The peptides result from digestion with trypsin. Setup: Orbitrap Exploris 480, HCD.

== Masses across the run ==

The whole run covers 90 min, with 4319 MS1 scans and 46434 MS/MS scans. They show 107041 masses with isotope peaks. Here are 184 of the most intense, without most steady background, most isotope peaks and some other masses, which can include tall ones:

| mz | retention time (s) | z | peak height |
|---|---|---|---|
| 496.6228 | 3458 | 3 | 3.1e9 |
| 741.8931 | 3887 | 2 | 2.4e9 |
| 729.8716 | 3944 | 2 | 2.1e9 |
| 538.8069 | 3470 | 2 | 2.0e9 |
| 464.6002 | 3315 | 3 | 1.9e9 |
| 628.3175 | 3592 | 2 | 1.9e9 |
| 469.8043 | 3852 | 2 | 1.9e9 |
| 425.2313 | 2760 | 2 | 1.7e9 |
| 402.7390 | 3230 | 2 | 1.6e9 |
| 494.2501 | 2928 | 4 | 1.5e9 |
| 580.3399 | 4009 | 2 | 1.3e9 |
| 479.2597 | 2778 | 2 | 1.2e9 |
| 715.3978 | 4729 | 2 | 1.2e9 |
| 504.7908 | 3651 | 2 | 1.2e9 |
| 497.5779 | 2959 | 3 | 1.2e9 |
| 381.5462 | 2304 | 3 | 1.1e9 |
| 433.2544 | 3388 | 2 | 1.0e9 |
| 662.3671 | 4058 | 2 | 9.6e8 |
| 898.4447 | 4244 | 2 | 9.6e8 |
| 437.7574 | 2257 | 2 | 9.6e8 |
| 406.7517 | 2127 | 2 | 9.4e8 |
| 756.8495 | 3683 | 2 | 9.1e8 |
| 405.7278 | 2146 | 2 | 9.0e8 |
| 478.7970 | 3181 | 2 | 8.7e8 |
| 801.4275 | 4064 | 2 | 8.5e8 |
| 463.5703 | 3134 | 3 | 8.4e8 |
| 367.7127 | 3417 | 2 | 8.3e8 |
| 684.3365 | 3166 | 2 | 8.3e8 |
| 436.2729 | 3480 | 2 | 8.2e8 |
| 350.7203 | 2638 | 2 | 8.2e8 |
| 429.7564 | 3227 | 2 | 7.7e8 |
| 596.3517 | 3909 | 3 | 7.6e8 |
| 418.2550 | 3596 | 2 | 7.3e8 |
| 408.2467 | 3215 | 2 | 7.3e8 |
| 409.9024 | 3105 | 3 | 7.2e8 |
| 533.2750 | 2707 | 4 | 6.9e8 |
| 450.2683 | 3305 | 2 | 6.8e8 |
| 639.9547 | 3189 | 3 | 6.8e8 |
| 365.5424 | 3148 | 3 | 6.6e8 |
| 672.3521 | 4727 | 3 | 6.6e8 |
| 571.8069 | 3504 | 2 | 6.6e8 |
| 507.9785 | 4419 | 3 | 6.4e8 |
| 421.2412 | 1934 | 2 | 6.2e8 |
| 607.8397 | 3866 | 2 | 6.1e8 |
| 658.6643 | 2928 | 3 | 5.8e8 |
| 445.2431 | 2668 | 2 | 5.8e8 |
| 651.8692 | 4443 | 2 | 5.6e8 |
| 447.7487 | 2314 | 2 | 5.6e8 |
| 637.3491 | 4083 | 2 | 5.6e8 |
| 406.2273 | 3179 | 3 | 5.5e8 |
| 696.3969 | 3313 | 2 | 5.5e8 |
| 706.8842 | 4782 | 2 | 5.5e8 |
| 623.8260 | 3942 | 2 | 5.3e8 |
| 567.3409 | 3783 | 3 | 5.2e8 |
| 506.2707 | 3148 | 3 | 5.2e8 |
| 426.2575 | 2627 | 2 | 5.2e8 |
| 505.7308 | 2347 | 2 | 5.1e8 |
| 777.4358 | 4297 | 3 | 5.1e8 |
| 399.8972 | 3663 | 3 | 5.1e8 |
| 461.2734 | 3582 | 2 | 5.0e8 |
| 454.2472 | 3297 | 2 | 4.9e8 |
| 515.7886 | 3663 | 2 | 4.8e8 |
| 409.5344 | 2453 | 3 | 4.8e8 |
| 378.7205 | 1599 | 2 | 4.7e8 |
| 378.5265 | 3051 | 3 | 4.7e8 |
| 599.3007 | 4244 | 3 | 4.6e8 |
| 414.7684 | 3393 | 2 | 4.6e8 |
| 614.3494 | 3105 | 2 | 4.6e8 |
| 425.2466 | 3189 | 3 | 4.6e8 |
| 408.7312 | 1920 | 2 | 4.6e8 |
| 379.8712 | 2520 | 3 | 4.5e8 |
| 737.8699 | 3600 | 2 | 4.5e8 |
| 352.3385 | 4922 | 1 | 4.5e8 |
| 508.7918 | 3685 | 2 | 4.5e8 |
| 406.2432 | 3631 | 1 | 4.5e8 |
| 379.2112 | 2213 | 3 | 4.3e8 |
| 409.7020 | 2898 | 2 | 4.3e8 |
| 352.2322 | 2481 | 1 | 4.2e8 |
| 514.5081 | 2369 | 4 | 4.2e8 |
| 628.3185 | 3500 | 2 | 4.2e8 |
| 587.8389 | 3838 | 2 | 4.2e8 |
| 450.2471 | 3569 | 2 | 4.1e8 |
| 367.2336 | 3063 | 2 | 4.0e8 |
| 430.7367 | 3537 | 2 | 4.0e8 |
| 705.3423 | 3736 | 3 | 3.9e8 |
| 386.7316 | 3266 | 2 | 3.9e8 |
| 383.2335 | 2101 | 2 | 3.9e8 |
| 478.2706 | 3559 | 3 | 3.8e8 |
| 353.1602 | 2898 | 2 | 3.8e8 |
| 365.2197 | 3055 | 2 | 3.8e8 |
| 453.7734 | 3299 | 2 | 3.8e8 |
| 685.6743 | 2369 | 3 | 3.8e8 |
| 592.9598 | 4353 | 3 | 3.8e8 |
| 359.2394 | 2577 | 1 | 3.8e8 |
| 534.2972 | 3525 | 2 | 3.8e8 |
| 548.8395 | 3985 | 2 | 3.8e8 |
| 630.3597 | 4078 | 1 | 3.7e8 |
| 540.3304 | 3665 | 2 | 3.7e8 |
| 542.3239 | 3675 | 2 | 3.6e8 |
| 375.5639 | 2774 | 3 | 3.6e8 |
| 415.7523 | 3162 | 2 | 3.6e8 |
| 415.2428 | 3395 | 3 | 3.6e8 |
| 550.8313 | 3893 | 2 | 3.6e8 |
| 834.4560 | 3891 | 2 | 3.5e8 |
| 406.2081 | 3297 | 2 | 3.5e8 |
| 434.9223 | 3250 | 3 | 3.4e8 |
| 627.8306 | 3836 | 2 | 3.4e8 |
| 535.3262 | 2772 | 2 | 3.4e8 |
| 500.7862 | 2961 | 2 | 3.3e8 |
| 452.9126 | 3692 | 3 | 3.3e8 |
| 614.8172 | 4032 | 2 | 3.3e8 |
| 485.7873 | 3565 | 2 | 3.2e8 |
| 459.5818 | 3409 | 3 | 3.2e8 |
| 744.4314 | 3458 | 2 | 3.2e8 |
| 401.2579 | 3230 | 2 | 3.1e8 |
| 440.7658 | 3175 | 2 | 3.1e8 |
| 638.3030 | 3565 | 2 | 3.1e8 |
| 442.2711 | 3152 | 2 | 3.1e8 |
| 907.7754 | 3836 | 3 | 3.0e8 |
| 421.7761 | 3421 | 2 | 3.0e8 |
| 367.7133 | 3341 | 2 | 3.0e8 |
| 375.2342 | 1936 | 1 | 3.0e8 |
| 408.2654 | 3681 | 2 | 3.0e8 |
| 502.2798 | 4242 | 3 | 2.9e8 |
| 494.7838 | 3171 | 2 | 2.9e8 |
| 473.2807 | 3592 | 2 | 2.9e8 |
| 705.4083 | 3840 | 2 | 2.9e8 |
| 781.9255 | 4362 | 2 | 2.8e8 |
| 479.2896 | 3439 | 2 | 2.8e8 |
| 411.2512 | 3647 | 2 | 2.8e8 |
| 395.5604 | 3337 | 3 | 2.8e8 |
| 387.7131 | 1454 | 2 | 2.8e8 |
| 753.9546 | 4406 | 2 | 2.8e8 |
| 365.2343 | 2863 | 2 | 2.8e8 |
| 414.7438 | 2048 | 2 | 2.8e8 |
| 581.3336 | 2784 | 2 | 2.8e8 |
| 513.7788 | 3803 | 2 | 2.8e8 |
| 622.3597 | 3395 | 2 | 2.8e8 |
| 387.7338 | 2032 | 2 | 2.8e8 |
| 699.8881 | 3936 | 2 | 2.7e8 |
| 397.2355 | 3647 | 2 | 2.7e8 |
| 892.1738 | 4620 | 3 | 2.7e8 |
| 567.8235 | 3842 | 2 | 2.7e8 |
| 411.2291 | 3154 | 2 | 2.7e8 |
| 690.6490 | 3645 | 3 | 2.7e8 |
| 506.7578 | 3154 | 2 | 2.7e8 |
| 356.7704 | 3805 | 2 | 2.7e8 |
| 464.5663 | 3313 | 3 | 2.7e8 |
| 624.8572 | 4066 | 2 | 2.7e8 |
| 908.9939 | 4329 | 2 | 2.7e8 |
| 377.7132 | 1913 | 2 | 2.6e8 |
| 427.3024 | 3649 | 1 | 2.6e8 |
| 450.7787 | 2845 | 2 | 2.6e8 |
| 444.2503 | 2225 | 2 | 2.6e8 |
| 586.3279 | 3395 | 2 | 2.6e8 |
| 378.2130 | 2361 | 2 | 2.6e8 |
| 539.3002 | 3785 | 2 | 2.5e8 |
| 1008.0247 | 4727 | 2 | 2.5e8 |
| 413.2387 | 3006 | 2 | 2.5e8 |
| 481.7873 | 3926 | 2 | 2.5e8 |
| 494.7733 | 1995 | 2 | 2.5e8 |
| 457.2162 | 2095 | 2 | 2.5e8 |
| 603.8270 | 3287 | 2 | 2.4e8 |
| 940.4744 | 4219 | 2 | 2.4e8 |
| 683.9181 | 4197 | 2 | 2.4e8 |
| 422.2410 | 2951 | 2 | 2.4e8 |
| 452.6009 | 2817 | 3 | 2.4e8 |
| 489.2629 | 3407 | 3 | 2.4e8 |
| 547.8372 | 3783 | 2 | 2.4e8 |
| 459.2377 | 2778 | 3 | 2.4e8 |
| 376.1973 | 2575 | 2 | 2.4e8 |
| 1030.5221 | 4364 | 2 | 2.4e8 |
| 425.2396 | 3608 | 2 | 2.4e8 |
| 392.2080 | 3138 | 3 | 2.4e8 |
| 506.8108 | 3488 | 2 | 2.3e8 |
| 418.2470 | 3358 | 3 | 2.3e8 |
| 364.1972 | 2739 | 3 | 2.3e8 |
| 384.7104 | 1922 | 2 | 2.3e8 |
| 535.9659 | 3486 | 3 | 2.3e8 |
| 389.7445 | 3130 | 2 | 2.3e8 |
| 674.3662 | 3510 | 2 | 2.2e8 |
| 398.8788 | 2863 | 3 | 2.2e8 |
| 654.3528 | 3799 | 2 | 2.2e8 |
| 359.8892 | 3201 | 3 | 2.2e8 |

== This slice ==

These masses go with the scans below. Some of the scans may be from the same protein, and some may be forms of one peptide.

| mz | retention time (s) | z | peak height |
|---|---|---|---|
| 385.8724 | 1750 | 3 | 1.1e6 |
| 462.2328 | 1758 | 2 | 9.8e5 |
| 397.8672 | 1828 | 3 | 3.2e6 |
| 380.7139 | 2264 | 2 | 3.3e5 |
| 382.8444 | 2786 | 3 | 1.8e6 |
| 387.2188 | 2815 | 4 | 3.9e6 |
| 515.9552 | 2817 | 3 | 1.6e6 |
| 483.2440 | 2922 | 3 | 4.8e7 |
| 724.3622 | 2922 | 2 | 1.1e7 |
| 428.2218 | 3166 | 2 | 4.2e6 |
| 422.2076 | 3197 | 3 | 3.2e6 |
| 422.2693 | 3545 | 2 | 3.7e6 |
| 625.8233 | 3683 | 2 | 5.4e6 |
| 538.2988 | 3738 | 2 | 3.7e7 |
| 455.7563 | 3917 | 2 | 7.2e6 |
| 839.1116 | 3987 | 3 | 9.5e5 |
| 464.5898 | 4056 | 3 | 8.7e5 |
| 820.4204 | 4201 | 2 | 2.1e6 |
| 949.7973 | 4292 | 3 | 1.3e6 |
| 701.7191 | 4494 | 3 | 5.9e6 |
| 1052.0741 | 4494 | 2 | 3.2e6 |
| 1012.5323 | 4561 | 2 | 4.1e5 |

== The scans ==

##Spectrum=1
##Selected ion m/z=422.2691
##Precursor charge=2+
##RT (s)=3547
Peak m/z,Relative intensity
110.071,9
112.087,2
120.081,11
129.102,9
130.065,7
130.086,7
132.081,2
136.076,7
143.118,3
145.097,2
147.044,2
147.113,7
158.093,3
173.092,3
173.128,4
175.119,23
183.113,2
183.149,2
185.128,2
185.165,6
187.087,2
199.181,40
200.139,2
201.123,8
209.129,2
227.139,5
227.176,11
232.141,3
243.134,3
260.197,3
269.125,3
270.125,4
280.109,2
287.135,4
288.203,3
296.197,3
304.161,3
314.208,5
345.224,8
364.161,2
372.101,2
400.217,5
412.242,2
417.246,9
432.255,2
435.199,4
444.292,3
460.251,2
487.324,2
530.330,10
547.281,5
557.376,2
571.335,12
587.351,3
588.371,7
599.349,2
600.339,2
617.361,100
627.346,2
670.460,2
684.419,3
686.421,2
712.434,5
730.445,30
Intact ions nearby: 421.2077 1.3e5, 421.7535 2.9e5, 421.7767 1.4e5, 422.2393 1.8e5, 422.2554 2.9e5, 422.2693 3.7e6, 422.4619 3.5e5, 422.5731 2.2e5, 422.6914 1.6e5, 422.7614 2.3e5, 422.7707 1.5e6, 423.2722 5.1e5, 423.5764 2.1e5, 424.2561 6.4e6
Call: ILSLLER, probability 0.95
Peak labels:
* 175.119 = y1
* 304.161 = y2
* 417.246 = y3
* 530.330 = y4
* 617.361 = y5
* 730.445 = y6
* 227.176 = b2
* 314.208 = b3
* 158.093 = y1-NH3
* 287.135 = y2-NH3
* 400.217 = y3-NH3
* 599.349 = y5-H2O
* 600.339 = y5-NH3
* 712.434 = y6-H2O
* 296.197 = b3-H2O
* 199.181 = a2
* 173.128 = int(LS-CO)
* 183.113 = int(LS-H2O)
* 201.123 = int(LS)
* 243.134 = int(LE)
* 112.087 = immonium R-NH3

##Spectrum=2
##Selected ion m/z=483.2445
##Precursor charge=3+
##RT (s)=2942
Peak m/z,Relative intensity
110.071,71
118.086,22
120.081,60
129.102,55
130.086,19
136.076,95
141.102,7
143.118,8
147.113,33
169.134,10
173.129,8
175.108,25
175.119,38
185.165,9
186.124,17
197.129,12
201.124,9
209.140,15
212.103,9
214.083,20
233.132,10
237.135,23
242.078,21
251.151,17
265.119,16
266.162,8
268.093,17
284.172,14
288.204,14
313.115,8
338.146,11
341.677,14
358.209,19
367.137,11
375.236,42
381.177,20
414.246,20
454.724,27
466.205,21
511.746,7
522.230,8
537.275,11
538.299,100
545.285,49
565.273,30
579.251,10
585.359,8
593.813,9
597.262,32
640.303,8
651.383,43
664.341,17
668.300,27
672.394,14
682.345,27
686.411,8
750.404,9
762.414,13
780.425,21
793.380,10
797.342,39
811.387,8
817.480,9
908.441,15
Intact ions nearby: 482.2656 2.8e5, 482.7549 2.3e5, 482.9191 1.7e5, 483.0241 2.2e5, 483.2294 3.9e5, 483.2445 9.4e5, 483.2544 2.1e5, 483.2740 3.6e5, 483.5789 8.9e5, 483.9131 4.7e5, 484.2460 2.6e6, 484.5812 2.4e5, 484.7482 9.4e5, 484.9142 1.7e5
Call: HVSESGAELYSIR, probability 0.99
Peak labels:
* 175.119 = y1
* 288.204 = y2
* 375.236 = y3
* 538.299 = y4
* 651.383 = y5
* 780.425 = y6
* 237.135 = b2
* 597.262 = b6
* 668.300 = b7
* 797.342 = b8
* 358.209 = y3-NH3
* 762.414 = y6-H2O
* 522.230 = b5-H2O
* 579.251 = b6-H2O
* 209.140 = a2
* 640.303 = a7
* 173.129 = int(SI-CO)
* 201.124 = int(SI)
* 110.071 = immonium H
* 136.076 = immonium Y

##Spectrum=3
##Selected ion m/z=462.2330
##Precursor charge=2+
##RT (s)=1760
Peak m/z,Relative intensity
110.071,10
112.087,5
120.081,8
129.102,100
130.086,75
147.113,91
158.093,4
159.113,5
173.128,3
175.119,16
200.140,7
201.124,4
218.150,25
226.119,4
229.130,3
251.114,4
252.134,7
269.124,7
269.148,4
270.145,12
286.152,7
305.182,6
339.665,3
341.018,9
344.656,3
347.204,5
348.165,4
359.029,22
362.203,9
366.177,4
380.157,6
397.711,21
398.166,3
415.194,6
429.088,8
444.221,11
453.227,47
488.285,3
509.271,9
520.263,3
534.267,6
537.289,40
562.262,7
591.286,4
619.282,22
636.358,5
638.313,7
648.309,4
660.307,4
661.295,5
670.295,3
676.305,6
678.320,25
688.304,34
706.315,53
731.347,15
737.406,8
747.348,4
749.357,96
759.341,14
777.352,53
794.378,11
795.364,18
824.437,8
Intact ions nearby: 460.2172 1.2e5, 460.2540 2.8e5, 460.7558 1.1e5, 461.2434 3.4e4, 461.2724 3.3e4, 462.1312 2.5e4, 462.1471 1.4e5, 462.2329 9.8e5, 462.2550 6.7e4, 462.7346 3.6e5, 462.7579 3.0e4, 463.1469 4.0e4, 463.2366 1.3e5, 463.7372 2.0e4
Call: EREFGSAK, probability 0.99
Peak labels:
* 147.113 = y1
* 218.150 = y2
* 305.182 = y3
* 362.203 = y4
* 509.271 = y5
* 638.313 = y6
* 397.711 = y7(2+)
* 286.152 = b2
* 415.194 = b3
* 562.262 = b4
* 619.282 = b5
* 706.315 = b6
* 777.352 = b7
* 129.102 = y1-H2O
* 130.086 = y1-NH3
* 200.140 = y2-H2O
* 201.124 = y2-NH3
* 269.124 = b2-NH3
* 398.166 = b3-NH3
* 688.304 = b6-H2O
* 344.656 = b6-H2O(2+)
* 759.341 = b7-H2O
* 534.267 = a4
* 591.286 = a5
* 678.320 = a6
* 749.357 = a7
* 453.227 = parent-H2O(2+)
* 112.087 = immonium R-NH3
* 120.081 = immonium F

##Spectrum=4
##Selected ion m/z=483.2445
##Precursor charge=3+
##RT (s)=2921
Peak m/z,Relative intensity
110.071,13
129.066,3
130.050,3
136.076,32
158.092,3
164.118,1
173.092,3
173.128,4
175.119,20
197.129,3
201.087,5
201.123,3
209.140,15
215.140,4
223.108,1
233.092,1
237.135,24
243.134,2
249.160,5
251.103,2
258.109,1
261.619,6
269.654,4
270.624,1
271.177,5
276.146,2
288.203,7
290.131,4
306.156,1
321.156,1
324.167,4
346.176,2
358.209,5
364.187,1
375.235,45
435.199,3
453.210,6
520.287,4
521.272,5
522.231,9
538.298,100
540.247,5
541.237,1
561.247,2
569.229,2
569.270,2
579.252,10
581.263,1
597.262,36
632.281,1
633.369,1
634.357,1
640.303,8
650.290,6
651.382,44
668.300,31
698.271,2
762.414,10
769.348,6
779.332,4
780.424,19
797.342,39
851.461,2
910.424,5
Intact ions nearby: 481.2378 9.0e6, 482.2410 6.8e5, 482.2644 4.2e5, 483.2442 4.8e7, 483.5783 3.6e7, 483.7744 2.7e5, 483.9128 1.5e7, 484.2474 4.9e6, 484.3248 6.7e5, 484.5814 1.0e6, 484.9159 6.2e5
Same precursor as scan 2 and at about the same time. Shared peaks include scan 2's b7, b8, y1, y2, y3, y4, y5 and y6.
Call: HVSESGAELYSIR, probability 0.99
Peak labels:
* 175.119 = y1
* 288.203 = y2
* 375.235 = y3
* 538.298 = y4
* 269.654 = y4(2+)
* 651.382 = y5
* 780.424 = y6
* 851.461 = y7
* 237.135 = b2
* 324.167 = b3
* 453.210 = b4
* 540.247 = b5
* 270.624 = b5(2+)
* 597.262 = b6
* 668.300 = b7
* 797.342 = b8
* 910.424 = b9
* 158.092 = y1-NH3
* 271.177 = y2-NH3
* 358.209 = y3-NH3
* 520.287 = y4-H2O
* 521.272 = y4-NH3
* 633.369 = y5-H2O
* 634.357 = y5-NH3
* 762.414 = y6-H2O
* 306.156 = b3-H2O
* 435.199 = b4-H2O
* 522.231 = b5-H2O
* 261.619 = b5-H2O(2+)
* 579.252 = b6-H2O
* 290.131 = b6-H2O(2+)
* 650.290 = b7-H2O
* 779.332 = b8-H2O
* 209.140 = a2
* 569.270 = a6
* 640.303 = a7
* 769.348 = a8
* 129.066 = int(GA)
* 173.092 = int(AE-CO)
* 173.128 = int(SI-CO)
* 201.087 = int(AE)
* 201.123 = int(SI)
* 215.140 = int(EL-CO)
* 223.108 = int(YS-CO)
* 233.092 = int(YS-H2O)
* 243.134 = int(EL)
* 251.103 = int(YS)
* 258.109 = int(GAE)
* 346.176 = int(LYS-H2O)
* 364.187 = int(LYS)
* 110.071 = immonium H
* 136.076 = immonium Y

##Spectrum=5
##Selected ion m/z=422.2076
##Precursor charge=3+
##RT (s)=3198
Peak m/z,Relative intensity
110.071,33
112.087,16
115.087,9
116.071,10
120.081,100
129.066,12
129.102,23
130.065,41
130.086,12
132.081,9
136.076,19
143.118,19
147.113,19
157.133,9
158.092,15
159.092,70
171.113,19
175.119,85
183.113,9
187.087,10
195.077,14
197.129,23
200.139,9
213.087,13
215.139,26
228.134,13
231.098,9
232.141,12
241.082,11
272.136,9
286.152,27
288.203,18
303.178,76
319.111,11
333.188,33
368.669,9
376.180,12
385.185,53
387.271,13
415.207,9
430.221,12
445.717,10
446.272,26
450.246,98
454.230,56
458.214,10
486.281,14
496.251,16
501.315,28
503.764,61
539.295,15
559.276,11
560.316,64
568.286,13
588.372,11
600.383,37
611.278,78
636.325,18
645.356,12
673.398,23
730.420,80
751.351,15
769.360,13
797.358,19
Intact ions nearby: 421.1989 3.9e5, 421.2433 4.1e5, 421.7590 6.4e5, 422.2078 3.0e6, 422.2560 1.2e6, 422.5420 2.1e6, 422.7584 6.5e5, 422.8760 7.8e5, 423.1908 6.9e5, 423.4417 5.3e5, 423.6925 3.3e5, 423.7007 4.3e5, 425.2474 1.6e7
Call: EEVRDWFQR, probability 0.99
Peak labels:
* 175.119 = y1
* 303.178 = y2
* 450.246 = y3
* 636.325 = y4
* 751.351 = y5
* 376.180 = y5(2+)
* 454.230 = y6(2+)
* 503.764 = y7(2+)
* 568.286 = y8(2+)
* 158.092 = y1-NH3
* 286.152 = y2-NH3
* 445.717 = y6-NH3(2+)
* 559.276 = y8-H2O(2+)
* 241.082 = b2-H2O
* 496.251 = b4-H2O
* 611.278 = b5-H2O
* 797.358 = b6-H2O
* 231.098 = a2
* 272.136 = int(RD)
* 458.214 = int(RDW)
* 112.087 = immonium R-NH3
* 120.081 = immonium F
* 159.092 = immonium W

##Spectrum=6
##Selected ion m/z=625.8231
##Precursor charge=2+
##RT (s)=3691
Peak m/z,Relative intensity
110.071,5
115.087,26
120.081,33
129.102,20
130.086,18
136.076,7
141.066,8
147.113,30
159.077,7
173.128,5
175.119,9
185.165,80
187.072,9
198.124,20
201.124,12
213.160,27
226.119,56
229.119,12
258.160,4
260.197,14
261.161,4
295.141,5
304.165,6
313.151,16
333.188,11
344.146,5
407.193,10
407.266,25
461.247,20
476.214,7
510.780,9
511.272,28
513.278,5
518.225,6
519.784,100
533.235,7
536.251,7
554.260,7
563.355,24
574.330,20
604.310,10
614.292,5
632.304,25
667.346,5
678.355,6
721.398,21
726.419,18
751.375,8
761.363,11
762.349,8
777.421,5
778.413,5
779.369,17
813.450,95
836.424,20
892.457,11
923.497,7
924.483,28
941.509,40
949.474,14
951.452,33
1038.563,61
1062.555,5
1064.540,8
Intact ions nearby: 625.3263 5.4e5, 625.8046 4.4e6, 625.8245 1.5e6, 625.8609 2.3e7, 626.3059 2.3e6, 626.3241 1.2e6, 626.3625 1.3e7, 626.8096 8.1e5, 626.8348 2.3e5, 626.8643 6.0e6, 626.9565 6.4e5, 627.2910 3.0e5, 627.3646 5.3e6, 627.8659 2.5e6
Call: TSIGDVELNFR, probability 0.90
Peak labels:
* 175.119 = y1
* 678.355 = y5
* 777.421 = y6
* 892.457 = y7
* 949.474 = y8
* 1062.555 = y9
* 120.081 = immonium F
Likely co-fragmented peptide: VLPQSYGVFIK/2 at m/z 625.86, with y1 147.113, b2 213.160, y2 260.197, y3 407.266, y5 563.355, y6 726.419, y7 813.450, y8 941.509, y9 1038.563

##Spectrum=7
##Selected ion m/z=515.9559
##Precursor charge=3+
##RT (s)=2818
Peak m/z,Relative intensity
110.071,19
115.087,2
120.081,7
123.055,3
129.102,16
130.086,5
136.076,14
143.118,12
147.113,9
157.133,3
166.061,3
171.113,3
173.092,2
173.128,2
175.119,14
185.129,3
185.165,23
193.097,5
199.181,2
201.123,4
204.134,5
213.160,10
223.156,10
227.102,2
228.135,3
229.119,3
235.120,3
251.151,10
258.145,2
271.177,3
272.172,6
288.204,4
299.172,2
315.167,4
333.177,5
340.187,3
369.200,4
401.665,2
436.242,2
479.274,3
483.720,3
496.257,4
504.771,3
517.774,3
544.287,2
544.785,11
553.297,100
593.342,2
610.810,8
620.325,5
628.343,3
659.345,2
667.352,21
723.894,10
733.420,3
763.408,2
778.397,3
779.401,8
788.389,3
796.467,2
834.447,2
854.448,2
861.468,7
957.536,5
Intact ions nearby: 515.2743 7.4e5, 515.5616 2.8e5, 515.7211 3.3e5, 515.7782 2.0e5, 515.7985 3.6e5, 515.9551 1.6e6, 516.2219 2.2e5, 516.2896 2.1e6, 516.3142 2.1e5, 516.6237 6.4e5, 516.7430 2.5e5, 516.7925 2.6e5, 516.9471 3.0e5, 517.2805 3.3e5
Call: VLLDPHSRPENLR, probability 0.99
Peak labels:
* 175.119 = y1
* 288.204 = y2
* 628.343 = y5
* 436.242 = y7(2+)
* 504.771 = y8(2+)
* 553.297 = y9(2+)
* 610.810 = y10(2+)
* 667.352 = y11(2+)
* 723.894 = y12(2+)
* 213.160 = b2
* 271.177 = y2-NH3
* 854.448 = y7-NH3
* 496.257 = y8-NH3(2+)
* 544.287 = y9-H2O(2+)
* 544.785 = y9-NH3(2+)
* 185.165 = a2
* 201.123 = int(LD-CO)
* 227.102 = int(PE)
* 228.135 = int(NL)
* 229.119 = int(LD)
* 235.120 = int(PH)
* 110.071 = immonium H

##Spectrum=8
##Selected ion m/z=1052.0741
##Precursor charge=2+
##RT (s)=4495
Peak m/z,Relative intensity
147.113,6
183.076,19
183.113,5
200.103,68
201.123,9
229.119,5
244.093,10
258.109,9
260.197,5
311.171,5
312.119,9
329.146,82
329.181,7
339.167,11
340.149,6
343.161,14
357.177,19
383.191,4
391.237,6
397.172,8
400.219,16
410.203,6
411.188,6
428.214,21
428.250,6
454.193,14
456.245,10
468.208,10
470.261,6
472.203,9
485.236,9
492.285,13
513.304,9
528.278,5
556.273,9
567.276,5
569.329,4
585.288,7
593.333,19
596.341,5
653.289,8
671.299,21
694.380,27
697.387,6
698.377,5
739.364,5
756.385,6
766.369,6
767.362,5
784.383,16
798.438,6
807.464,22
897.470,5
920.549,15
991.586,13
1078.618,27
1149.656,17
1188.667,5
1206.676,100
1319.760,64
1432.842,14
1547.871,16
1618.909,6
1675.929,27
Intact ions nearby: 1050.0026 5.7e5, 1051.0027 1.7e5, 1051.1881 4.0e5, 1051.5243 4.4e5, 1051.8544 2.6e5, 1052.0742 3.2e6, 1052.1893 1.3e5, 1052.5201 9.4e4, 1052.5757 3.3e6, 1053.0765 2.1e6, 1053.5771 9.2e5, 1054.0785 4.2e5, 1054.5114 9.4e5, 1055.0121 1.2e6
Call: AQEVGADIIGASALLTTTMIK, probability 0.99
Peak labels:
* 147.113 = y1
* 260.197 = y2
* 391.237 = y3
* 492.285 = y4
* 593.333 = y5
* 694.380 = y6
* 807.464 = y7
* 920.549 = y8
* 991.586 = y9
* 1078.618 = y10
* 1149.656 = y11
* 1206.676 = y12
* 1319.760 = y13
* 1432.842 = y14
* 1547.871 = y15
* 1618.909 = y16
* 1675.929 = y17
* 200.103 = b2
* 329.146 = b3
* 428.214 = b4
* 485.236 = b5
* 556.273 = b6
* 671.299 = b7
* 784.383 = b8
* 897.470 = b9
* 1188.667 = y12-H2O
* 183.076 = b2-NH3
* 312.119 = b3-NH3
* 410.203 = b4-H2O
* 411.188 = b4-NH3
* 468.208 = b5-NH3
* 653.289 = b7-H2O
* 766.369 = b8-H2O
* 767.362 = b8-NH3
* 400.219 = a4
* 528.278 = a6
* 756.385 = a8
* 201.123 = int(EV-CO)
* 229.119 = int(EV)
* 244.093 = int(GAD)
* 258.109 = int(QE)
* 329.181 = int(IGAS)
* 339.167 = int(QEV-H2O)
* 343.161 = int(VGAD)
* 357.177 = int(QEV)

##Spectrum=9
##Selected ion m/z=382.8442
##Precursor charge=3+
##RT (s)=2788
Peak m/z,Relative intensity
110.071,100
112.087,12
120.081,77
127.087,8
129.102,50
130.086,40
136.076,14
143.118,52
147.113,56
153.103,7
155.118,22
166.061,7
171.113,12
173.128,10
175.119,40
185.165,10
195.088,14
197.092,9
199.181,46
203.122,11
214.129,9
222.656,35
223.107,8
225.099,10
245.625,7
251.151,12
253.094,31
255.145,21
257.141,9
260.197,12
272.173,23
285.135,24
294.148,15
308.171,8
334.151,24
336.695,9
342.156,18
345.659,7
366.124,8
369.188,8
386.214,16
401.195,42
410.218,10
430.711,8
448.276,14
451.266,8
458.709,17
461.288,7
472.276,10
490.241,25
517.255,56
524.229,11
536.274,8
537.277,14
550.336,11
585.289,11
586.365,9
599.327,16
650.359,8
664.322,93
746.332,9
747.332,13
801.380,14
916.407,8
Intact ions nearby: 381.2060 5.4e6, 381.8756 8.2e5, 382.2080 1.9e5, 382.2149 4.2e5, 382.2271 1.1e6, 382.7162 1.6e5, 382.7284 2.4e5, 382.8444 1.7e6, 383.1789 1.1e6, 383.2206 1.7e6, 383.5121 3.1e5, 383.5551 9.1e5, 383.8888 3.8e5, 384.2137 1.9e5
Call: VMDHFMNPR, probability 0.99
Peak labels:
* 175.119 = y1
* 272.173 = y2
* 386.214 = y3
* 517.255 = y4
* 664.322 = y5
* 801.380 = y6
* 401.195 = y6(2+)
* 916.407 = y7
* 458.709 = y7(2+)
* 524.229 = y8(2+)
* 255.145 = y2-NH3
* 369.188 = y3-NH3
* 203.122 = a2
* 225.099 = int(DH-CO)
* 253.094 = int(DH)
* 257.141 = int(HF-CO)
* 285.135 = int(HF)
* 110.071 = immonium H
* 112.087 = immonium R-NH3
* 120.081 = immonium F

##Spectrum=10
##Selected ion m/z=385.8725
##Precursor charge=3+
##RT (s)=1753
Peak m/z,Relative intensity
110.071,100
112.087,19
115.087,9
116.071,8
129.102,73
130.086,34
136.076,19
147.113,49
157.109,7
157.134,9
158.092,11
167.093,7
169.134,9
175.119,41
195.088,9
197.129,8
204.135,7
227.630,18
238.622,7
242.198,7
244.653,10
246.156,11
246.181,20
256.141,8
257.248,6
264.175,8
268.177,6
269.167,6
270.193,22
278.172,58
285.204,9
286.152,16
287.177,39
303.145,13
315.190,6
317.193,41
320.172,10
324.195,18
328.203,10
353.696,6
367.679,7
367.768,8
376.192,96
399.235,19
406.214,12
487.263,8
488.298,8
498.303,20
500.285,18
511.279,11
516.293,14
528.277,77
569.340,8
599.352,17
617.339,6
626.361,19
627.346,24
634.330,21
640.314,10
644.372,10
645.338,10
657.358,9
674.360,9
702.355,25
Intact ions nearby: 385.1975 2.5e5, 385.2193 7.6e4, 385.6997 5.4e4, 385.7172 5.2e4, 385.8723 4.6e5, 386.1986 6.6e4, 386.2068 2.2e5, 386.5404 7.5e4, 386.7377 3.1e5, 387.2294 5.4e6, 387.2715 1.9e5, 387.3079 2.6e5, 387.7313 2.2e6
Call: YRPVEGHAAR, probability 0.99
Peak labels:
* 175.119 = y1
* 246.156 = y2
* 317.193 = y3
* 227.630 = y4(2+)
* 511.279 = y5
* 256.141 = y5(2+)
* 640.314 = y6
* 320.172 = b2
* 516.293 = b4
* 645.338 = b5
* 702.355 = b6
* 157.109 = y1-H2O
* 158.092 = y1-NH3
* 303.145 = b2-NH3
* 488.298 = a4
* 617.339 = a5
* 674.360 = a6
* 110.071 = immonium H
* 112.087 = immonium R-NH3
* 136.076 = immonium Y

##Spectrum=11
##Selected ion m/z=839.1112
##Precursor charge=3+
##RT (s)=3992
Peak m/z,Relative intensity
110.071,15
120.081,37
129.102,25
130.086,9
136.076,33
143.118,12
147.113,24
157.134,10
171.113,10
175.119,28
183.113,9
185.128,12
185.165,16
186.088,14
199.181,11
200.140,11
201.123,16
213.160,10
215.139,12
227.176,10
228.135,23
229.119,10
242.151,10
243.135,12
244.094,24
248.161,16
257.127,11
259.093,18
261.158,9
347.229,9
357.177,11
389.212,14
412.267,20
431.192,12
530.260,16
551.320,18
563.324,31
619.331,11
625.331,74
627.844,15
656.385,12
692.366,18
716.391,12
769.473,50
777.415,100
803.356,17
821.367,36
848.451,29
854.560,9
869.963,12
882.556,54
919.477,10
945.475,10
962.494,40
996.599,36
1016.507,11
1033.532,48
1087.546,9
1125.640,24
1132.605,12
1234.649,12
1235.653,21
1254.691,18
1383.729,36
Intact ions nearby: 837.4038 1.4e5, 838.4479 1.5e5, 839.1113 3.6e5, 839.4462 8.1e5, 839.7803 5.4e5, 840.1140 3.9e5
Call: AAIRPFLLNEEEVANAPEGFVTK, probability 0.99
Peak labels:
* 147.113 = y1
* 248.161 = y2
* 347.229 = y3
* 551.320 = y5
* 777.415 = y7
* 389.212 = y7(2+)
* 848.451 = y8
* 962.494 = y9
* 1033.532 = y10
* 1132.605 = y11
* 412.267 = b4
* 656.385 = b6
* 769.473 = b7
* 882.556 = b8
* 996.599 = b9
* 1125.640 = b10
* 563.324 = b10(2+)
* 1254.691 = b11
* 627.844 = b11(2+)
* 1383.729 = b12
* 692.366 = b12(2+)
* 869.963 = b16(2+)
* 129.102 = y1-H2O
* 130.086 = y1-NH3
* 945.475 = y9-NH3
* 1016.507 = y10-NH3
* 619.331 = b11-NH3(2+)
* 854.560 = a8
* 143.118 = int(VA-CO)
* 157.134 = int(AI-CO)
* 171.113 = int(VA)
* 183.113 = int(VT-H2O)
* 185.128 = int(AI)
* 186.088 = int(AN)
* 199.181 = int(LL-CO)
* 200.140 = int(LN-CO)
* 201.123 = int(VT)
* 227.176 = int(LL)
* 228.135 = int(LN)
* 229.119 = int(EV)
* 244.094 = int(NE)
* 259.093 = int(EE)
* 261.158 = int(FL)
* 357.177 = int(LNE)
* 431.192 = int(PEGF)
* 530.260 = int(PEGFV)
* 120.081 = immonium F

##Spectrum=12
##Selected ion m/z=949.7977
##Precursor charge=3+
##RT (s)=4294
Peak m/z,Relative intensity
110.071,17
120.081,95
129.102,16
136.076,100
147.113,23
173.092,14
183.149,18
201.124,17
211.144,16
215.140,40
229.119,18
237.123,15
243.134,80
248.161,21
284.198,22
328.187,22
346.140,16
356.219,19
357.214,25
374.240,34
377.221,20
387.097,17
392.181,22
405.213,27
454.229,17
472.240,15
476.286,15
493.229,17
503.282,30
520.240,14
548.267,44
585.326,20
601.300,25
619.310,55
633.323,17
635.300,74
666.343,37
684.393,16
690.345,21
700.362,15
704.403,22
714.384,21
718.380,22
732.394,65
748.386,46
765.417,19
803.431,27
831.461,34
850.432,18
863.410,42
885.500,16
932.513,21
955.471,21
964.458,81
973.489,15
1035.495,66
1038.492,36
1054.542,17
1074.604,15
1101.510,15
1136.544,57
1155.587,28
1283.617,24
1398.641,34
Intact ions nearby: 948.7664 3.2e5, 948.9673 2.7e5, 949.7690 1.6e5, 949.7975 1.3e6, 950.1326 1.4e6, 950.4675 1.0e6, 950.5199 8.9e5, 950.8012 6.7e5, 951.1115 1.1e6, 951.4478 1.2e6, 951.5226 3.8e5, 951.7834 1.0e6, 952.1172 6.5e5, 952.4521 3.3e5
Call: LELTAGDTATVTYLDFTATDISGNETK, probability 0.99
Peak labels:
* 147.113 = y1
* 248.161 = y2
* 548.267 = y5
* 635.300 = y6
* 748.386 = y7
* 863.410 = y8
* 964.458 = y9
* 1035.495 = y10
* 1136.544 = y11
* 1283.617 = y12
* 1398.641 = y13
* 243.134 = b2
* 356.219 = b3
* 585.326 = b6
* 973.489 = b10
* 129.102 = y1-H2O
* 237.123 = y4-H2O(2+)
* 955.471 = b10-H2O
* 1054.542 = b11-H2O
* 1155.587 = b12-H2O
* 215.140 = a2
* 173.092 = int(TA)
* 201.124 = int(TV)
* 229.119 = int(LD)
* 392.181 = int(YLD)
* 493.229 = int(TYLD)
* 120.081 = immonium F
* 136.076 = immonium Y

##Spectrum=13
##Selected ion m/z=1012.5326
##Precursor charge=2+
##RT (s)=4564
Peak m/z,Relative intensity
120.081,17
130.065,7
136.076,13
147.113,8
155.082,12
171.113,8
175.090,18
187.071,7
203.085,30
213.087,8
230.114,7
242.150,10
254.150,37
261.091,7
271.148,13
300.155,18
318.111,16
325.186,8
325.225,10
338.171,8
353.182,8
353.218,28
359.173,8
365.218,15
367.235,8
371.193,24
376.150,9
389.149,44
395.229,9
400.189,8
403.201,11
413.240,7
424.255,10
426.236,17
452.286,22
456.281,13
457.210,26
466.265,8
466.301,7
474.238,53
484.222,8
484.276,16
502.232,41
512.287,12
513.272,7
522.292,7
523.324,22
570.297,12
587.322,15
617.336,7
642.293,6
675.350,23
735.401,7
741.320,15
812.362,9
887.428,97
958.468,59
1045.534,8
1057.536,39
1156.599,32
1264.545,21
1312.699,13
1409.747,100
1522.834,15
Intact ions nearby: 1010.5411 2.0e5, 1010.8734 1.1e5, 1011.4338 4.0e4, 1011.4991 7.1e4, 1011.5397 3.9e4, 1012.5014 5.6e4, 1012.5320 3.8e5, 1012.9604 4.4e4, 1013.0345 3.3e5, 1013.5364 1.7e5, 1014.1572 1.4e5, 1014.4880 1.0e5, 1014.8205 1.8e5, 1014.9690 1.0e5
Call: AMEGILPGVVVAPDYFFAK, probability 0.99
Peak labels:
* 147.113 = y1
* 365.218 = y3
* 512.287 = y4
* 675.350 = y5
* 887.428 = y7
* 958.468 = y8
* 1057.536 = y9
* 1156.599 = y10
* 1312.699 = y12
* 1409.747 = y13
* 1522.834 = y14
* 203.085 = b2
* 389.149 = b4
* 502.232 = b5
* 570.297 = y10-NH3(2+)
* 484.222 = b5-H2O
* 175.090 = a2
* 474.238 = a5
* 155.082 = int(PG)
* 171.113 = int(GI)
* 187.071 = int(EG)
* 213.087 = int(PD)
* 254.150 = int(PGV)
* 261.091 = int(ME)
* 300.155 = int(EGI)
* 318.111 = int(MEG)
* 353.218 = int(PGVV)
* 367.235 = int(LPGV)
* 376.150 = int(PDY)
* 413.240 = int(EGIL)
* 452.286 = int(PGVVV)
* 523.324 = int(PGVVVA)
* 741.320 = int(PDYFFA)
* 120.081 = immonium F
* 136.076 = immonium Y

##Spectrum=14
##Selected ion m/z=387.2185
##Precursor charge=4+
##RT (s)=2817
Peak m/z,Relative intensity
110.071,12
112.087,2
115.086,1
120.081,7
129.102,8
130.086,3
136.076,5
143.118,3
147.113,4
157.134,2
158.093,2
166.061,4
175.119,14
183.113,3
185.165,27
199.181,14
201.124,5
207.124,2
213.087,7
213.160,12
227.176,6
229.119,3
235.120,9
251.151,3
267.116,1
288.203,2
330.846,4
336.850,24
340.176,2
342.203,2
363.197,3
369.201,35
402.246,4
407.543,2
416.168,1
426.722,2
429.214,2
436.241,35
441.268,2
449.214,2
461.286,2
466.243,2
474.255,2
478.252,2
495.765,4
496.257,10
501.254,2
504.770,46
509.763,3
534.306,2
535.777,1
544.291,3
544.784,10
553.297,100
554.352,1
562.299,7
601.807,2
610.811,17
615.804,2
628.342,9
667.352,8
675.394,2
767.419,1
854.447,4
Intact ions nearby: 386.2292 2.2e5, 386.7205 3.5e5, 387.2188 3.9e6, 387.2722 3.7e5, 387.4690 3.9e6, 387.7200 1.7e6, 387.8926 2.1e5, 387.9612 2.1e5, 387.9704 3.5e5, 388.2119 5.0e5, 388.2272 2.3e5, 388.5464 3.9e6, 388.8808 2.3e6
The same neutral mass as scan 7, in a different charge state and at about the same time. Recurring here: that scan's y1, y2, y5, y7(2+), y8(2+), y9(2+), y10(2+) and y11(2+).
Call: VLLDPHSRPENLR, probability 0.99
Peak labels:
* 175.119 = y1
* 288.203 = y2
* 402.246 = y3
* 628.342 = y5
* 436.241 = y7(2+)
* 504.770 = y8(2+)
* 336.850 = y8(3+)
* 553.297 = y9(2+)
* 369.201 = y9(3+)
* 610.811 = y10(2+)
* 407.543 = y10(3+)
* 667.352 = y11(2+)
* 213.160 = b2
* 441.268 = b4
* 158.093 = y1-NH3
* 767.419 = y6-NH3
* 854.447 = y7-NH3
* 495.765 = y8-H2O(2+)
* 496.257 = y8-NH3(2+)
* 544.291 = y9-H2O(2+)
* 544.784 = y9-NH3(2+)
* 601.807 = y10-H2O(2+)
* 185.165 = a2
* 199.181 = int(LL-CO)
* 201.124 = int(LD-CO)
* 207.124 = int(PH-CO)
* 213.087 = int(DP)
* 227.176 = int(LL)
* 229.119 = int(LD)
* 235.120 = int(PH)
* 342.203 = int(LLD)
* 478.252 = int(PHSR)
* 110.071 = immonium H
* 112.087 = immonium R-NH3

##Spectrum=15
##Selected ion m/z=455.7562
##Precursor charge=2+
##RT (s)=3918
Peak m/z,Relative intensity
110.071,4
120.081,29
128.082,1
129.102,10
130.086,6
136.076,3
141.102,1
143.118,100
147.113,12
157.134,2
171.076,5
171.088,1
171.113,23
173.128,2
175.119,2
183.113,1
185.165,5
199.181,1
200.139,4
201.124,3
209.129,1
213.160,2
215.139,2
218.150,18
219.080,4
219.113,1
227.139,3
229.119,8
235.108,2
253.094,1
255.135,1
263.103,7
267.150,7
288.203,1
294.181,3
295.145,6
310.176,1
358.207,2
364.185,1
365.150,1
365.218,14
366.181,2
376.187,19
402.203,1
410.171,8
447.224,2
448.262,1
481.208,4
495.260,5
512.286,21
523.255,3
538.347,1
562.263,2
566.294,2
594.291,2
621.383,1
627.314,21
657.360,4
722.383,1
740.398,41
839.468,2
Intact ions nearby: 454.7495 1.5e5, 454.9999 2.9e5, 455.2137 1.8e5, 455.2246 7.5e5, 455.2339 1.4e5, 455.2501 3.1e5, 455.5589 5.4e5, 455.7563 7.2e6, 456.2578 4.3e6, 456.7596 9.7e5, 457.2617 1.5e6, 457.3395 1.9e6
Call: AVLDFFAK, probability 0.99
Peak labels:
* 147.113 = y1
* 218.150 = y2
* 365.218 = y3
* 512.286 = y4
* 627.314 = y5
* 740.398 = y6
* 839.468 = y7
* 171.113 = b2
* 129.102 = y1-H2O
* 130.086 = y1-NH3
* 200.139 = y2-H2O
* 201.124 = y2-NH3
* 495.260 = y4-NH3
* 722.383 = y6-H2O
* 143.118 = a2
* 185.165 = int(VL-CO)
* 213.160 = int(VL)
* 219.113 = int(FA)
* 229.119 = int(LD)
* 235.108 = int(DF-CO)
* 263.103 = int(DF)
* 267.150 = int(FF-CO)
* 295.145 = int(FF)
* 366.181 = int(FFA)
* 376.187 = int(LDF)
* 410.171 = int(DFF)
* 481.208 = int(DFFA)
* 523.255 = int(LDFF)
* 120.081 = immonium F

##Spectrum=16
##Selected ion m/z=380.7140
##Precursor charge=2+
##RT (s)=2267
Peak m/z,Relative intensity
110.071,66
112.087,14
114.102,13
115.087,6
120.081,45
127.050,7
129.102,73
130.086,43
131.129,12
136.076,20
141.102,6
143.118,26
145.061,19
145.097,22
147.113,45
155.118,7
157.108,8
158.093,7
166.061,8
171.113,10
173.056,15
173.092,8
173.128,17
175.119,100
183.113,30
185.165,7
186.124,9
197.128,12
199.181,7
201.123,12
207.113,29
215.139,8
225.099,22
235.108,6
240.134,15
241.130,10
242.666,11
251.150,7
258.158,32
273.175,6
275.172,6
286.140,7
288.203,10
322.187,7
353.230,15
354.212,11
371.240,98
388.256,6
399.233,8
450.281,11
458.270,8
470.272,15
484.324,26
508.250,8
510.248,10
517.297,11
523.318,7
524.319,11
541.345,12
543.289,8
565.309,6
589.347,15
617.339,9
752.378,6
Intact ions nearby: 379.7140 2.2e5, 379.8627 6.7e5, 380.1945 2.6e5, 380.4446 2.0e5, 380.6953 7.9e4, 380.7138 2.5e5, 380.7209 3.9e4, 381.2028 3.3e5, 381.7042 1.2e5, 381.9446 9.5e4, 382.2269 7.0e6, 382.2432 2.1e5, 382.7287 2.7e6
Call: SGVEIAGK, probability 0.90
Peak labels:
* 147.113 = y1
* 275.172 = y3
* 388.256 = y4
* 517.297 = y5
* 145.061 = b2
* 129.102 = y1-H2O
* 130.086 = y1-NH3
* 186.124 = y2-H2O
* 127.050 = b2-H2O

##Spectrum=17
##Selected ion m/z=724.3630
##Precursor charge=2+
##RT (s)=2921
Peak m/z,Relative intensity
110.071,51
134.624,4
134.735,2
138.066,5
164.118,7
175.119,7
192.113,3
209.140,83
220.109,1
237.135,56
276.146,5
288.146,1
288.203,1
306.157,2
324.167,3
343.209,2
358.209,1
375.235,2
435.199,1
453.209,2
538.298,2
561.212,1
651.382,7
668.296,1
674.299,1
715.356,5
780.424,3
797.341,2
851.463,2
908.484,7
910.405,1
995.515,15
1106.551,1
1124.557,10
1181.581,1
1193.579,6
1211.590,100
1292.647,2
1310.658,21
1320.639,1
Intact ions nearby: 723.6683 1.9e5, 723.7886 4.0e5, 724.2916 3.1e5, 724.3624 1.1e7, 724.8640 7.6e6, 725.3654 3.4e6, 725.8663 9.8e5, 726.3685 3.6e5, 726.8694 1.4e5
Same neutral mass as scan 2, in a different charge state and at about the same time. Shared peaks include scan 2's b7, b8, y1, y2, y3, y4, y5 and y6.
Call: HVSESGAELYSIR, probability 0.99
Peak labels:
* 175.119 = y1
* 288.203 = y2
* 375.235 = y3
* 538.298 = y4
* 651.382 = y5
* 780.424 = y6
* 851.463 = y7
* 908.484 = y8
* 995.515 = y9
* 1124.557 = y10
* 1211.590 = y11
* 1310.658 = y12
* 237.135 = b2
* 324.167 = b3
* 453.209 = b4
* 668.296 = b7
* 797.341 = b8
* 358.209 = y3-NH3
* 1106.551 = y10-H2O
* 1193.579 = y11-H2O
* 1292.647 = y12-H2O
* 306.157 = b3-H2O
* 435.199 = b4-H2O
* 209.140 = a2
* 715.356 = parent-H2O(2+)
* 110.071 = immonium H

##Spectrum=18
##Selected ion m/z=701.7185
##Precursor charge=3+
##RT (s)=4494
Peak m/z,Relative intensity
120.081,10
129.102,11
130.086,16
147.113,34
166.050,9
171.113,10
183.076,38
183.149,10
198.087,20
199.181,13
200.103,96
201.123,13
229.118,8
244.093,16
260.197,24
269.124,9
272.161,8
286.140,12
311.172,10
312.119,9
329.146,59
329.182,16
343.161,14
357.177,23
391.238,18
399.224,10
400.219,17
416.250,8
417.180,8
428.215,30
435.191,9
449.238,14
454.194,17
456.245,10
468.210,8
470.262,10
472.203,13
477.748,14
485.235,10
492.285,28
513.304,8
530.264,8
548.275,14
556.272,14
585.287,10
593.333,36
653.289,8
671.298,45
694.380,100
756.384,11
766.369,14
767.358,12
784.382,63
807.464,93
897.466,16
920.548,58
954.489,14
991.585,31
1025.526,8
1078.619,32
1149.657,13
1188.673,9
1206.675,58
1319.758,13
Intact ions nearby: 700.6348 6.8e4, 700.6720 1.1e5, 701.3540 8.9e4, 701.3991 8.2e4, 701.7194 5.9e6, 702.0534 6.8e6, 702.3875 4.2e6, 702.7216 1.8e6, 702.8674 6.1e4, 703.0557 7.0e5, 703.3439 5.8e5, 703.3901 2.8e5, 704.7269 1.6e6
Same neutral mass as scan 8, at another charge and at about the same time. Recurring here: scan 8's y6, y7, y8, y9, y10, y11, y12 and y13.
Call: AQEVGADIIGASALLTTTMIK, probability 0.99
Peak labels:
* 147.113 = y1
* 260.197 = y2
* 391.238 = y3
* 492.285 = y4
* 593.333 = y5
* 694.380 = y6
* 807.464 = y7
* 920.548 = y8
* 991.585 = y9
* 1078.619 = y10
* 1149.657 = y11
* 1206.675 = y12
* 1319.758 = y13
* 200.103 = b2
* 329.146 = b3
* 428.215 = b4
* 485.235 = b5
* 556.272 = b6
* 671.298 = b7
* 784.382 = b8
* 897.466 = b9
* 954.489 = b10
* 1025.526 = b11
* 129.102 = y1-H2O
* 130.086 = y1-NH3
* 1188.673 = y12-H2O
* 183.076 = b2-NH3
* 312.119 = b3-NH3
* 468.210 = b5-NH3
* 653.289 = b7-H2O
* 766.369 = b8-H2O
* 767.358 = b8-NH3
* 400.219 = a4
* 756.384 = a8
* 171.113 = int(IG)
* 201.123 = int(EV-CO)
* 229.118 = int(EV)
* 244.093 = int(GAD)
* 272.161 = int(SAL)
* 286.140 = int(EVG)
* 329.182 = int(IGAS)
* 343.161 = int(VGAD)
* 357.177 = int(QEV)
* 399.224 = int(DIIG)
* 435.191 = int(TTTM)

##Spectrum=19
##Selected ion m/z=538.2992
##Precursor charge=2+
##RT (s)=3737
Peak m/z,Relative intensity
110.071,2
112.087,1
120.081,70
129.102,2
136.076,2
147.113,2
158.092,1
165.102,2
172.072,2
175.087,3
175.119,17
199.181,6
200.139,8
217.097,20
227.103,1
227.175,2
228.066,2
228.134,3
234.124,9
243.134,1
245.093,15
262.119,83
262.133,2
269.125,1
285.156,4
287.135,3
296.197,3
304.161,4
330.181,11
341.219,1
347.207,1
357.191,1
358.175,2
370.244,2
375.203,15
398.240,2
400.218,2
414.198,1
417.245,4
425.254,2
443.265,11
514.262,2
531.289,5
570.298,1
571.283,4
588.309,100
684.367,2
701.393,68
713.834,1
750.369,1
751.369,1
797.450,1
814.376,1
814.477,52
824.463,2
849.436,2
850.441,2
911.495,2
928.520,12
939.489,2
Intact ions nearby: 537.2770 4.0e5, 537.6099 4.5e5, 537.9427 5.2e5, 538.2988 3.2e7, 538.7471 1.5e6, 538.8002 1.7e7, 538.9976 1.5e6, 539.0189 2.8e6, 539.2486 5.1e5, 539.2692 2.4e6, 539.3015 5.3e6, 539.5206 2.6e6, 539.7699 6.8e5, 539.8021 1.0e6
Call: FNLIGNLER, probability 0.99
Peak labels:
* 175.119 = y1
* 304.161 = y2
* 417.245 = y3
* 531.289 = y4
* 588.309 = y5
* 701.393 = y6
* 814.477 = y7
* 928.520 = y8
* 262.119 = b2
* 375.203 = b3
* 158.092 = y1-NH3
* 287.135 = y2-NH3
* 400.218 = y3-NH3
* 514.262 = y4-NH3
* 570.298 = y5-H2O
* 571.283 = y5-NH3
* 684.367 = y6-NH3
* 797.450 = y7-NH3
* 911.495 = y8-NH3
* 245.093 = b2-NH3
* 357.191 = b3-H2O
* 358.175 = b3-NH3
* 234.124 = a2
* 347.207 = a3
* 172.072 = int(GN)
* 199.181 = int(LI-CO)
* 200.139 = int(NL-CO)
* 227.175 = int(LI)
* 228.134 = int(NL)
* 243.134 = int(LE)
* 285.156 = int(IGN)
* 341.219 = int(NLI)
* 398.240 = int(NLIG)
* 414.198 = int(GNLE)
* 112.087 = immonium R-NH3
* 120.081 = immonium F

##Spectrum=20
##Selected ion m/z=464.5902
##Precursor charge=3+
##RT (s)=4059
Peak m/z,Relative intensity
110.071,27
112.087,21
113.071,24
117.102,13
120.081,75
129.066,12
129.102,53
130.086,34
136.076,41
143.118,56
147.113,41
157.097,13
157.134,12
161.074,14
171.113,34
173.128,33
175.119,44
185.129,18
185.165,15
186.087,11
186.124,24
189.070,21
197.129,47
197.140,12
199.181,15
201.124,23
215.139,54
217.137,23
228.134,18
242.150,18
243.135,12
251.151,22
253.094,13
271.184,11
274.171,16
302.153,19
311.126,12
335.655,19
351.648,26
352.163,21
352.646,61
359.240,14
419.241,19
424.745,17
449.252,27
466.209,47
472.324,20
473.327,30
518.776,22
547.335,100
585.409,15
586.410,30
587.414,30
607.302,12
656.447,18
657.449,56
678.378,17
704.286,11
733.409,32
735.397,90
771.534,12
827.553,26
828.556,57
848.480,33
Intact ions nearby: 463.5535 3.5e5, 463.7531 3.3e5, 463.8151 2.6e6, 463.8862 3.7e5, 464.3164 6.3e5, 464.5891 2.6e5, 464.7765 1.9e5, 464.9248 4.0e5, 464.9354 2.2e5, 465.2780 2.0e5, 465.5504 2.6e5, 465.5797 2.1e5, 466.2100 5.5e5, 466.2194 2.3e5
Call: ELLGMLGMPFRK, probability 0.99
Peak labels:
* 147.113 = y1
* 547.335 = y4
* 274.171 = y4(2+)
* 678.378 = y5
* 735.397 = y6
* 848.480 = y7
* 424.745 = y7(2+)
* 518.776 = y9(2+)
* 243.135 = b2
* 129.102 = y1-H2O
* 130.086 = y1-NH3
* 215.139 = a2
* 302.153 = int(LGM)
* 112.087 = immonium R-NH3
* 120.081 = immonium F
Likely co-fragmented peptide: VGLAILAIR/2 at m/z 463.31, with b2 157.097, y1 175.119, y3 359.240, y4 472.324, y5 585.409, y6 656.447

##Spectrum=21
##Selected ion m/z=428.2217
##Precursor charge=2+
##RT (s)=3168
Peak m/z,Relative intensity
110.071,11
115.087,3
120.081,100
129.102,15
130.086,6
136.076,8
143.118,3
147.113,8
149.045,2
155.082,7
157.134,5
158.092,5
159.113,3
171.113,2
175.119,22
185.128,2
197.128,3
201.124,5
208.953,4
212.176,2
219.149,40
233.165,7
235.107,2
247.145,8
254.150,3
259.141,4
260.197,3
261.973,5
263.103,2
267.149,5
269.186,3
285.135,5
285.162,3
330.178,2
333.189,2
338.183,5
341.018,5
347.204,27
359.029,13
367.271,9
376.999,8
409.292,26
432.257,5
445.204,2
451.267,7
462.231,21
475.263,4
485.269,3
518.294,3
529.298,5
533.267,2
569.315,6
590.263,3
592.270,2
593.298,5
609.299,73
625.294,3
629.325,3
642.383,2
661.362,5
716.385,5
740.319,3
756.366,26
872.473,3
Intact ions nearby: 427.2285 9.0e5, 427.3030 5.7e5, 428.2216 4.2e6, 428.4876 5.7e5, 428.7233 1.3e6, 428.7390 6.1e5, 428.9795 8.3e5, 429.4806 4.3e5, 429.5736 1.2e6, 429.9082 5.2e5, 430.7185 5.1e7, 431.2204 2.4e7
Call: VFFDATR, probability 0.99
Peak labels:
* 175.119 = y1
* 347.204 = y3
* 462.231 = y4
* 609.299 = y5
* 756.366 = y6
* 247.145 = b2
* 158.092 = y1-NH3
* 259.141 = y2-NH3
* 330.178 = y3-NH3
* 445.204 = y4-NH3
* 592.270 = y5-NH3
* 219.149 = a2
* 235.107 = int(FD-CO)
* 263.103 = int(FD)
* 120.081 = immonium F

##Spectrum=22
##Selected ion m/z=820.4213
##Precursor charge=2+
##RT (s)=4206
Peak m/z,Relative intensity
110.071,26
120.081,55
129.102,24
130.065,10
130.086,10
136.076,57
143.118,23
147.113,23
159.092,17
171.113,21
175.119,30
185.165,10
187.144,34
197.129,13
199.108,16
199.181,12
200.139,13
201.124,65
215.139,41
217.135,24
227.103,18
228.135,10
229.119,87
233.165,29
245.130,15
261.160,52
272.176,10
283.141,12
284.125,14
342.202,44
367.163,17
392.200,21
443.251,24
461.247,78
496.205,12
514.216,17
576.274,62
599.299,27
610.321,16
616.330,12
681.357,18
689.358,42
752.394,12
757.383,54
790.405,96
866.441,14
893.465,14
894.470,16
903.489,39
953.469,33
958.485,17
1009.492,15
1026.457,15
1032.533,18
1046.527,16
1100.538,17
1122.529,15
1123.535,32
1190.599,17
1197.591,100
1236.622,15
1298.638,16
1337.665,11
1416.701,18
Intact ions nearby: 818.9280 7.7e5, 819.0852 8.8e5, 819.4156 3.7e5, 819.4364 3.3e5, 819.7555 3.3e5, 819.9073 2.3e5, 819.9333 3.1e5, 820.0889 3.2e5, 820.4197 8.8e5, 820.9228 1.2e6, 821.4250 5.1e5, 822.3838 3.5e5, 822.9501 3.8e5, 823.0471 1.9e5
Call: DLLTPFSNAASQTFK, probability 0.99
Peak labels:
* 147.113 = y1
* 610.321 = y5
* 681.357 = y6
* 752.394 = y7
* 866.441 = y8
* 953.469 = y9
* 1100.538 = y10
* 1197.591 = y11
* 599.299 = y11(2+)
* 1298.638 = y12
* 229.119 = b2
* 342.202 = b3
* 443.251 = b4
* 129.102 = y1-H2O
* 130.086 = y1-NH3
* 201.124 = a2
* 120.081 = immonium F

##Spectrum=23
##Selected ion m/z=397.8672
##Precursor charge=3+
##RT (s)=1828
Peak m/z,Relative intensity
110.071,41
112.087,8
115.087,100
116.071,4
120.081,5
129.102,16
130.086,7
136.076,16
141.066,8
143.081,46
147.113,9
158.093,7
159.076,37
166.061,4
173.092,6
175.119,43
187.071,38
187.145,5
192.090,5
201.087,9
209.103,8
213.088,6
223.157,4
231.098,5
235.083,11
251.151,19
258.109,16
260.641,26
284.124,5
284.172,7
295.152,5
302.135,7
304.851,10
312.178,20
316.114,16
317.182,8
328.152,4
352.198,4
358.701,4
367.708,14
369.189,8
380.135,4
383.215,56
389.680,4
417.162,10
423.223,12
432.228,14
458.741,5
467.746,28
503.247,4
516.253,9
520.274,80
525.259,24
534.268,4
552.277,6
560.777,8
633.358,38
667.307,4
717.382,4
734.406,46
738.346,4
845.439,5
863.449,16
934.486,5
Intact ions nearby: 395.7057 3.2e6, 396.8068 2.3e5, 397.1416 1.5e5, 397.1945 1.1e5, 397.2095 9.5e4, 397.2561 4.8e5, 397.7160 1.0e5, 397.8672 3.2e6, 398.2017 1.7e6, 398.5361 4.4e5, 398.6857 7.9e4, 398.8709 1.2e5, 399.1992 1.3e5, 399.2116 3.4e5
Call: AADAETLHAHR, probability 0.99
Peak labels:
* 175.119 = y1
* 312.178 = y2
* 383.215 = y3
* 520.274 = y4
* 260.641 = y4(2+)
* 633.358 = y5
* 317.182 = y5(2+)
* 734.406 = y6
* 367.708 = y6(2+)
* 863.449 = y7
* 432.228 = y7(2+)
* 934.486 = y8
* 467.746 = y8(2+)
* 525.259 = y9(2+)
* 560.777 = y10(2+)
* 143.081 = b2
* 258.109 = b3
* 158.093 = y1-NH3
* 295.152 = y2-NH3
* 503.247 = y4-NH3
* 717.382 = y6-NH3
* 358.701 = y6-H2O(2+)
* 845.439 = y7-H2O
* 423.223 = y7-H2O(2+)
* 458.741 = y8-H2O(2+)
* 516.253 = y9-H2O(2+)
* 115.087 = a2
* 159.076 = int(AD-CO)
* 173.092 = int(AE-CO)
* 187.071 = int(AD)
* 201.087 = int(AE)
* 209.103 = int(HA)
* 213.088 = int(ET-H2O)
* 223.157 = int(LH-CO)
* 231.098 = int(ET)
* 251.151 = int(LH)
* 284.124 = int(AET-H2O)
* 302.135 = int(AET)
* 316.114 = int(DAE)
* 352.198 = int(TLH)
* 417.162 = int(DAET)
* 110.071 = immonium H
* 112.087 = immonium R-NH3

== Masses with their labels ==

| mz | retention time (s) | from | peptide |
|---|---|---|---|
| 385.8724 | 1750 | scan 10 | YRPVEGHAAR |
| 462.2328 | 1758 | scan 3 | EREFGSAK |
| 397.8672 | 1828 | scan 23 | AADAETLHAHR |
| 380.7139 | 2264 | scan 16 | SGVEIAGK |
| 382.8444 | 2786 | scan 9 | VMDHFMNPR |
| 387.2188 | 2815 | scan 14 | VLLDPHSRPENLR |
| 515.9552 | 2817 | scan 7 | VLLDPHSRPENLR |
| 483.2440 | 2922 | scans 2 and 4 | HVSESGAELYSIR |
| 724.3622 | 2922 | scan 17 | HVSESGAELYSIR |
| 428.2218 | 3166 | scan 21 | VFFDATR |
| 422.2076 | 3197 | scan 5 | EEVRDWFQR |
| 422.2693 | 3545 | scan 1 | ILSLLER |
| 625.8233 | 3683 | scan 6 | TSIGDVELNFR |
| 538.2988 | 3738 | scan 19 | FNLIGNLER |
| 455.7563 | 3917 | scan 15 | AVLDFFAK |
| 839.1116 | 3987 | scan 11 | AAIRPFLLNEEEVANAPEGFVTK |
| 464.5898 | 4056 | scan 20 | ELLGMLGMPFRK |
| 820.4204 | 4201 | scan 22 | DLLTPFSNAASQTFK |
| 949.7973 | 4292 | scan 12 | LELTAGDTATVTYLDFTATDISGNETK |
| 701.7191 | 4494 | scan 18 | AQEVGADIIGASALLTTTMIK |
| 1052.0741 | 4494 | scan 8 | AQEVGADIIGASALLTTTMIK |
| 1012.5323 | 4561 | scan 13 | AMEGILPGVVVAPDYFFAK |